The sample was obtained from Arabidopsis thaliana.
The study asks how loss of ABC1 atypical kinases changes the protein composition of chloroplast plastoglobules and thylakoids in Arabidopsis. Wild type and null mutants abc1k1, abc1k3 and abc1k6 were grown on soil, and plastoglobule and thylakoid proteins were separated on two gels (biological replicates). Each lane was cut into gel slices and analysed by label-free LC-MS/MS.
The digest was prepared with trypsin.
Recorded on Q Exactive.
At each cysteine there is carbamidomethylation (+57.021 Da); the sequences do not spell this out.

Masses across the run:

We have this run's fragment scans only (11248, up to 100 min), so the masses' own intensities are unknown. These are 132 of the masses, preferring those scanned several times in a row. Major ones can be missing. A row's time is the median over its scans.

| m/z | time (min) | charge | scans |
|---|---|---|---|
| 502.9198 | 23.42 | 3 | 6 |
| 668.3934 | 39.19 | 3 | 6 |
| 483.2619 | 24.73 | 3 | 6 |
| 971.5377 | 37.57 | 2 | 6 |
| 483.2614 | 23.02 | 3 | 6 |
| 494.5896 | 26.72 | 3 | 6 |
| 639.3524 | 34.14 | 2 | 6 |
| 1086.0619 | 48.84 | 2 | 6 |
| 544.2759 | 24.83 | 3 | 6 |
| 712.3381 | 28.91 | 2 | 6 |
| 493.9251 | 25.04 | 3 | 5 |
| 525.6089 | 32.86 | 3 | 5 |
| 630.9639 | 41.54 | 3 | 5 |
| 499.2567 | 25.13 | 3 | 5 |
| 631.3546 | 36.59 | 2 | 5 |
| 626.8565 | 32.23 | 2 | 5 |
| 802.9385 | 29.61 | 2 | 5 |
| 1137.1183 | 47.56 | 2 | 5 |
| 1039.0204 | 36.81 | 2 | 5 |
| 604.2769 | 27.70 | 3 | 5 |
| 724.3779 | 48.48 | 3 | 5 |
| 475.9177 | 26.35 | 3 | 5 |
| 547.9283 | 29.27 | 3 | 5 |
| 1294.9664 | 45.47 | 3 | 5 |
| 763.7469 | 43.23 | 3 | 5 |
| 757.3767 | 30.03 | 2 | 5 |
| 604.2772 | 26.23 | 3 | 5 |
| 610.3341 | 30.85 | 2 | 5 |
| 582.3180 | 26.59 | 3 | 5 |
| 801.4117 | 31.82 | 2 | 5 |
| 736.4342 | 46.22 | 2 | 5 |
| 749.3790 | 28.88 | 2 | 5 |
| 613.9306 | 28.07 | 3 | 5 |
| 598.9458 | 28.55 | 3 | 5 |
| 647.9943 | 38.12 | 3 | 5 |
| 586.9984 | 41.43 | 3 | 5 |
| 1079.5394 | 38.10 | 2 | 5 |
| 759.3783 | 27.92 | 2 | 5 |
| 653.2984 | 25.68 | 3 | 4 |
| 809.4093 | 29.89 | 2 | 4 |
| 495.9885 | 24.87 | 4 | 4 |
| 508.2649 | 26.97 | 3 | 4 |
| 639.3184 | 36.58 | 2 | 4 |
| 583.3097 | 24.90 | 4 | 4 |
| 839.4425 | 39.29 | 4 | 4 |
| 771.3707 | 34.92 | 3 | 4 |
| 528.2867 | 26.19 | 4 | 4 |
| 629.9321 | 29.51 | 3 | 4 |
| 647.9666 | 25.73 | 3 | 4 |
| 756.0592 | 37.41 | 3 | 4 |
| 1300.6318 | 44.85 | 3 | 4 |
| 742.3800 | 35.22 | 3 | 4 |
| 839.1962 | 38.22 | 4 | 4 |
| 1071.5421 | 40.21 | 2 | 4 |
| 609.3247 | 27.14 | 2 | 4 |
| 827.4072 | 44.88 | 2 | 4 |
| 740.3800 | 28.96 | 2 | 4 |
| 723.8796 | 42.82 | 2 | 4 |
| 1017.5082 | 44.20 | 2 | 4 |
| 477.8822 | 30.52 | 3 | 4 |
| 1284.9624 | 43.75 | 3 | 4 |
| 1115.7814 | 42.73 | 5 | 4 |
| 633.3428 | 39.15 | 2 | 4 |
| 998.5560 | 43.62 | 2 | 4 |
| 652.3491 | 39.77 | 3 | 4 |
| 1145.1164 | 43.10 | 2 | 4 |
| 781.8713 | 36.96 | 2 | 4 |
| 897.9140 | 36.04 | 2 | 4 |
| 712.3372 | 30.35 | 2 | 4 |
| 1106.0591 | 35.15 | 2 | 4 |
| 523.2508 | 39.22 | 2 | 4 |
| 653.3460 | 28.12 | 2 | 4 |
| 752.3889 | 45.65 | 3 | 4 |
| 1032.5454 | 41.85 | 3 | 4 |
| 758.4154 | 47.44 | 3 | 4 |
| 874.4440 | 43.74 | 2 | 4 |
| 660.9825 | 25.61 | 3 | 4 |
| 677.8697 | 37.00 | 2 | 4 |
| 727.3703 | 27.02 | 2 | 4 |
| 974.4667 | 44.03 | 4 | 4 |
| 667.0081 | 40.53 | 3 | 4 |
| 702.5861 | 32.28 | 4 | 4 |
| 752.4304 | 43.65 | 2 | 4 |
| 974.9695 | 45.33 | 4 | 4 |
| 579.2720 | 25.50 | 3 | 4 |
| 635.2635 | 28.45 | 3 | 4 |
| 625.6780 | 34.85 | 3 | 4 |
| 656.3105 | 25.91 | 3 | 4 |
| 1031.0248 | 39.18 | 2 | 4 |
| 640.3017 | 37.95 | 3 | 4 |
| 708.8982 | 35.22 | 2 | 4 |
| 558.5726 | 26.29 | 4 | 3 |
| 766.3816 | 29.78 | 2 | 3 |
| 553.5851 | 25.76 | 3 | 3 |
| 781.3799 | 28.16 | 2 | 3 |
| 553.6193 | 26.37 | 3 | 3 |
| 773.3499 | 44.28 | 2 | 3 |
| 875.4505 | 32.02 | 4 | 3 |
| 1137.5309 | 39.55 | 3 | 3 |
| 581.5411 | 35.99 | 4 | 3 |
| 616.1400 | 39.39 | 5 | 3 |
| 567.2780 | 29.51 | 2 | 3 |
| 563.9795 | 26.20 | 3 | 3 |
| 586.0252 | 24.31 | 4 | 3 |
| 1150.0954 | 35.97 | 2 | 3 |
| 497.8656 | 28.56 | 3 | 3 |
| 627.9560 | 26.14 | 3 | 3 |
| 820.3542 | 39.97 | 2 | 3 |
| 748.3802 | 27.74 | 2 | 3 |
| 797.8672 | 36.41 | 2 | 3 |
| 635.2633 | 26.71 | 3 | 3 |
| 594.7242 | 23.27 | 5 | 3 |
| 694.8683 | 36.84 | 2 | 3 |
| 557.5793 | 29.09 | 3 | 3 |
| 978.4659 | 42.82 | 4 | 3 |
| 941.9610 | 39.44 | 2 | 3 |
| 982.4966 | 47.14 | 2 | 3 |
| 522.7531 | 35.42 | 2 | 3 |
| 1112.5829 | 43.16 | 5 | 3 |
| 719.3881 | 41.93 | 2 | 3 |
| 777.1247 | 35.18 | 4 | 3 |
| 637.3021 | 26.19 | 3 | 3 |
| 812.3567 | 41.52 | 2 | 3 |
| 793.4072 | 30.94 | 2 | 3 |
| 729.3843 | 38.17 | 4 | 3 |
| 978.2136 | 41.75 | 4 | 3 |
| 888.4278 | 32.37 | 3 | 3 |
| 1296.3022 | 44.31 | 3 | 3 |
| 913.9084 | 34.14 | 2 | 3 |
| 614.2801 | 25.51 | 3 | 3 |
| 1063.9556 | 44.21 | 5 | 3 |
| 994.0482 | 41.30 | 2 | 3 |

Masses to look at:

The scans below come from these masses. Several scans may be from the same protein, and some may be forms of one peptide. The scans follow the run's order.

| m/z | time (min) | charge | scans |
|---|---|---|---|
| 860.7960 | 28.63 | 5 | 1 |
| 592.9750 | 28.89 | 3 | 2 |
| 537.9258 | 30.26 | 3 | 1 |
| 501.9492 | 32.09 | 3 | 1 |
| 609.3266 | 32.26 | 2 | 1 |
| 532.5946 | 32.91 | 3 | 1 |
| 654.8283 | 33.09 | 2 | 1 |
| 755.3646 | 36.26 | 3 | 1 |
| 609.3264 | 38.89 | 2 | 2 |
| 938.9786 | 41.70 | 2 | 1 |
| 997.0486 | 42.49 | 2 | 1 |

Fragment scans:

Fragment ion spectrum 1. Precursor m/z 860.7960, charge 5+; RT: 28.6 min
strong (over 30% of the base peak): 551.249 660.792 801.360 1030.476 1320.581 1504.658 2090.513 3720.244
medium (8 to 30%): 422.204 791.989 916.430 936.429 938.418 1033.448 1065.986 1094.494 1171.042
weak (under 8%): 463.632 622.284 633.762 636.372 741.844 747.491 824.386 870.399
Call: EPVNEAPSPVALAEEQKEDHDNNNAPPSPESSEEEEEKK
P(correct): 0.60
Runners-up: anything else 0.40
Source protein: Probable zinc metallopeptidase EGY3, chloroplastic (EGY3, Q9LMU1), if the peptide is right
Peak identities: 422.204: b4-18; 551.249: b5-18; 622.284: b6-18; 660.792: y11(2+); 801.360: y14(2+); 824.386: b8; 1094.494: y9; 1320.581: y11; 1504.658: y13

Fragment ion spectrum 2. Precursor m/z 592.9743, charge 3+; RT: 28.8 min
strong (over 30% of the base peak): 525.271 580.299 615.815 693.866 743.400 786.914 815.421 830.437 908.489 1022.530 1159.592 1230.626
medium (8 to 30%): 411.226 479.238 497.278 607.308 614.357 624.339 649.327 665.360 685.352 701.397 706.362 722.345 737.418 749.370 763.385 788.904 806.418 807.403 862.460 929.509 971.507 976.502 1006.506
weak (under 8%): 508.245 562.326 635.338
Call: FGSVGVAHNGNLVNYTK
P(correct): 0.99
Source protein: Amidophosphoribosyltransferase 2, chloroplastic (ASE2, Q9STG9)
Peak identities: 411.226: y3; 508.245: y4-17; 525.271: y4; 580.299: y10(2+); 607.308: y5-17; 615.815: y11(2+); 624.339: y5; 665.360: y12(2+); 685.352: y13-17(2+); 693.866: y13(2+); 737.418: y6; 743.400: y14(2+); 786.914: y15(2+); 806.418: y16-18(2+); 807.403: b16-17(2+); 815.421: y16(2+); 908.489: y8; 1022.530: y9; 1159.592: y10; 1230.626: y11

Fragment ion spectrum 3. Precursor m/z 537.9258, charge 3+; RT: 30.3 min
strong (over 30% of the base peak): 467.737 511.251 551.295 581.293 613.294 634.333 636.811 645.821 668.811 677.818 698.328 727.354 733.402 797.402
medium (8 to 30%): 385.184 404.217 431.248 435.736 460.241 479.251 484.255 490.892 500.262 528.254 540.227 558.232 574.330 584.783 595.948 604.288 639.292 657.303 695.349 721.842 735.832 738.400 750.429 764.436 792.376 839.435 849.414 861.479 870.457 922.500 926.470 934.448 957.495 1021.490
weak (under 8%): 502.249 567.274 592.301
Call: GTVEGFSHVM[Oxidation]FATGR
P(correct): 0.99
Source protein: Glutathione reductase, chloroplastic (EMB2360, P42770)
Peak identities: 404.217: y4; 435.736: y8-64(2+); 467.737: y8(2+); 479.251: y9-64(2+); 502.249: y9-18(2+); 511.251: y9(2+); 551.295: y5; 581.293: y11-64(2+); 584.783: y10(2+); 604.288: y11-18(2+); 613.294: y11(2+); 634.333: y6-64; 668.811: y12-18(2+); 677.818: y12(2+); 695.349: y13-64(2+); 698.328: y6; 727.354: y13(2+); 733.402: y7-64; 797.402: y7; 870.457: y8-64; 934.448: y8; 957.495: y9-64; 1021.490: y9

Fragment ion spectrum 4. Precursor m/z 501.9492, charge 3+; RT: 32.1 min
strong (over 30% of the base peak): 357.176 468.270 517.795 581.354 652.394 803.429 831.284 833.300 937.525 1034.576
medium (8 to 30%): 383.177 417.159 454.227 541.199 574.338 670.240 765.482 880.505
Call: LDQLPGDIAIGHVR
P(correct): 0.99
Source protein: Amidophosphoribosyltransferase 2, chloroplastic (ASE2, Q9STG9)
Peak identities: 357.176: b3; 468.270: y4; 517.795: y10(2+); 574.338: y11(2+); 581.354: y5; 652.394: y6; 765.482: y7; 880.505: y8; 937.525: y9; 1034.576: y10

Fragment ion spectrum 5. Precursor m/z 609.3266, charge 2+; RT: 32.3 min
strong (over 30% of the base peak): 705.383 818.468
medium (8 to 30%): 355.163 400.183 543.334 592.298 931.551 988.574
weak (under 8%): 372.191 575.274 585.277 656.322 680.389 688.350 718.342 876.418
Call: EAAQLISDATAK
P(correct): 0.80
Runners-up: anything else 0.20
Source protein: Prohibitin-3, mitochondrial (PHB3, O04331) (or a close relative), if the peptide is right
Peak identities: 372.191: a4; 400.183: b4; 575.274: y6-17; 592.298: y6; 688.350: y7-17; 705.383: y7; 818.468: y8

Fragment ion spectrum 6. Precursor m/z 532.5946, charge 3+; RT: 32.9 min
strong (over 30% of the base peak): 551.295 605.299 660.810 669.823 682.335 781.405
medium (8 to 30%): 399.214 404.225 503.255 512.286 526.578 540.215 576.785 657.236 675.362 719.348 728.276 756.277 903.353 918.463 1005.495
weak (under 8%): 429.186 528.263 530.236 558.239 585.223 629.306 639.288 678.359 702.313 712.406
Compared with scan 3, the neutral mass is about 15.99 Da lighter. Recurring here: scan 3's y4 and y5. Shifted by that mass, divided by the ion's charge: that scan's y6 to 682.335, y7 to 781.405, y8 to 918.463, y9 to 1005.495, y9(2+) to 503.255.
Call: GTVEGFSHVMFATGR
P(correct): 0.99
Source protein: Glutathione reductase, chloroplastic (EMB2360, P42770)
Peak identities: 404.225: y4; 429.186: internal-GFSH; 503.255: y9(2+); 551.295: y5; 576.785: y10(2+); 605.299: y11(2+); 660.810: y12-18(2+); 669.823: y12(2+); 682.335: y6; 719.348: y13(2+); 781.405: y7; 918.463: y8; 1005.495: y9

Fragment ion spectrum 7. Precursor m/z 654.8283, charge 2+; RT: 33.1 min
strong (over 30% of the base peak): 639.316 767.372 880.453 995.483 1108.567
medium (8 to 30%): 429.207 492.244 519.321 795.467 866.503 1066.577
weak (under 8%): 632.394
Call: AEIDLQFESTR
P(correct): 0.99
Source protein: Probable zinc metallopeptidase EGY3, chloroplastic (EGY3, Q9LMU1)
Peak identities: 492.244: y4; 639.316: y5; 767.372: y6; 880.453: y7; 995.483: y8; 1108.567: y9

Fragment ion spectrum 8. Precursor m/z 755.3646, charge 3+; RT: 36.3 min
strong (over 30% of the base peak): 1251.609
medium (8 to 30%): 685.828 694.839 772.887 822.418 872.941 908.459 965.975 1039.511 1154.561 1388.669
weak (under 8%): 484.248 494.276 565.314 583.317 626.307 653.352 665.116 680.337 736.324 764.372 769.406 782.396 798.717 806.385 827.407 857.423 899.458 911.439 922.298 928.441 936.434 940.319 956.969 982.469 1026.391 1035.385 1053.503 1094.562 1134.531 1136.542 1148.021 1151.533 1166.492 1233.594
Call: ADFDATVGVHPTAAEEFVTMR
P(correct): 0.99
Source protein: Glutathione reductase, chloroplastic (EMB2360, P42770)
Peak identities: 626.307: y11(2+); 653.352: y5; 685.828: y12-18(2+); 694.839: y12(2+); 764.372: y6-18; 772.887: y14(2+); 782.396: y6; 822.418: y15(2+); 872.941: y16(2+); 899.458: y17-18(2+); 908.459: y17(2+); 911.439: y7; 956.969: y18-18(2+); 965.975: y18(2+); 982.469: y8; 1039.511: y19(2+); 1053.503: y9; 1136.542: y10-18; 1154.561: y10; 1233.594: y11-18; 1251.609: y11; 1388.669: y12

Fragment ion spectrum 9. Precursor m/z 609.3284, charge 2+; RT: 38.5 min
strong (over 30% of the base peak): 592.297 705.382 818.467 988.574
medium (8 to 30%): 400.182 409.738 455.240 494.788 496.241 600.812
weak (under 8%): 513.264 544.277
Call: EAAQLISDATAK
P(correct): 0.70
Runners-up: anything else 0.30
Source protein: Prohibitin-3, mitochondrial (PHB3, O04331) (or a close relative), if the peptide is right
Peak identities: 400.182: b4; 409.738: y8(2+); 496.241: b5-17; 513.264: b5; 592.297: y6; 600.812: p-17(2+); 705.382: y7; 818.467: y8

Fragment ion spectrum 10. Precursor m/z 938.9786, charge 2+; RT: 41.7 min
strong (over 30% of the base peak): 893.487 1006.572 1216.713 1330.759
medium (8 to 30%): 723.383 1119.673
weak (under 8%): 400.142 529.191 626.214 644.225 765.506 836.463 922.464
Call: ESNSENPIIGIYNSLAR
P(correct): 0.90
Source protein: Probable zinc metallopeptidase EGY3, chloroplastic (EGY3, Q9LMU1)
Peak identities: 400.142: b4-18; 529.191: b5-18; 644.225: b6-17; 723.383: y6; 836.463: y7; 893.487: y8; 1006.572: y9; 1119.673: y10; 1216.713: y11; 1330.759: y12

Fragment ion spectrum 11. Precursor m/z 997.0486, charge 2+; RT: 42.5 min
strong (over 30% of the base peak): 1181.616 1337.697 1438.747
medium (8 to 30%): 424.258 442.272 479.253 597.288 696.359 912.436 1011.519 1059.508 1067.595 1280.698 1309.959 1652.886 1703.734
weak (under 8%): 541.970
Call: VLQTITGVGLVSEVFSESK
P(correct): 0.99
Source protein: Amidophosphoribosyltransferase 2, chloroplastic (ASE2, Q9STG9)
Peak identities: 424.258: b4-18; 442.272: b4; 597.288: y5; 696.359: y6; 912.436: y8; 1011.519: y9; 1181.616: y11; 1280.698: y12; 1337.697: y13; 1438.747: y14; 1652.886: y16

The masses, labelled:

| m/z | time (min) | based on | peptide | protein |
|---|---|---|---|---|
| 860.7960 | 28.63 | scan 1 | EPVNEAPSPVALAEEQKEDHDNNNAPPSPESSEEEEEKK (uncertain) | EGY3, if the peptide is right |
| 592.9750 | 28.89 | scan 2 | FGSVGVAHNGNLVNYTK | ASE2 |
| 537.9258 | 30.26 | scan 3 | GTVEGFSHVM[Oxidation]FATGR | EMB2360 |
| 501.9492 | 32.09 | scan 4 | LDQLPGDIAIGHVR | ASE2 |
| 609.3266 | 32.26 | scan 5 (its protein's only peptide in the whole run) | EAAQLISDATAK (uncertain) | PHB3 (or a close relative), if the peptide is right (rests on one peptide) |
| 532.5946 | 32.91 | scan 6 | GTVEGFSHVMFATGR | EMB2360 |
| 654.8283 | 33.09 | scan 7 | AEIDLQFESTR | EGY3 |
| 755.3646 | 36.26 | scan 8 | ADFDATVGVHPTAAEEFVTMR | EMB2360 |
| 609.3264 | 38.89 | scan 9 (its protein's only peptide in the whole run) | EAAQLISDATAK (uncertain) | PHB3 (or a close relative), if the peptide is right (rests on one peptide) |
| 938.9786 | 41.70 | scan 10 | ESNSENPIIGIYNSLAR | EGY3 |
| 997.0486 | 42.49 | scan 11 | VLQTITGVGLVSEVFSESK | ASE2 |

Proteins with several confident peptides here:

- Scans 2, 4 and 11: 3 peptides of Amidophosphoribosyltransferase 2, chloroplastic (ASE2, Q9STG9). These scans cover residues 127-159 and 180-196 of its 561 residues.
- Scans 3, 6 and 8: 2 peptides of Glutathione reductase, chloroplastic (EMB2360, P42770). These scans cover residues 342-356 and 520-540 of its 565 residues.
- Scans 7 and 10: 2 peptides of Probable zinc metallopeptidase EGY3, chloroplastic (EGY3, Q9LMU1). These scans cover residues 142-158 and 256-266 of its 573 residues. Scan 1 may belong here too.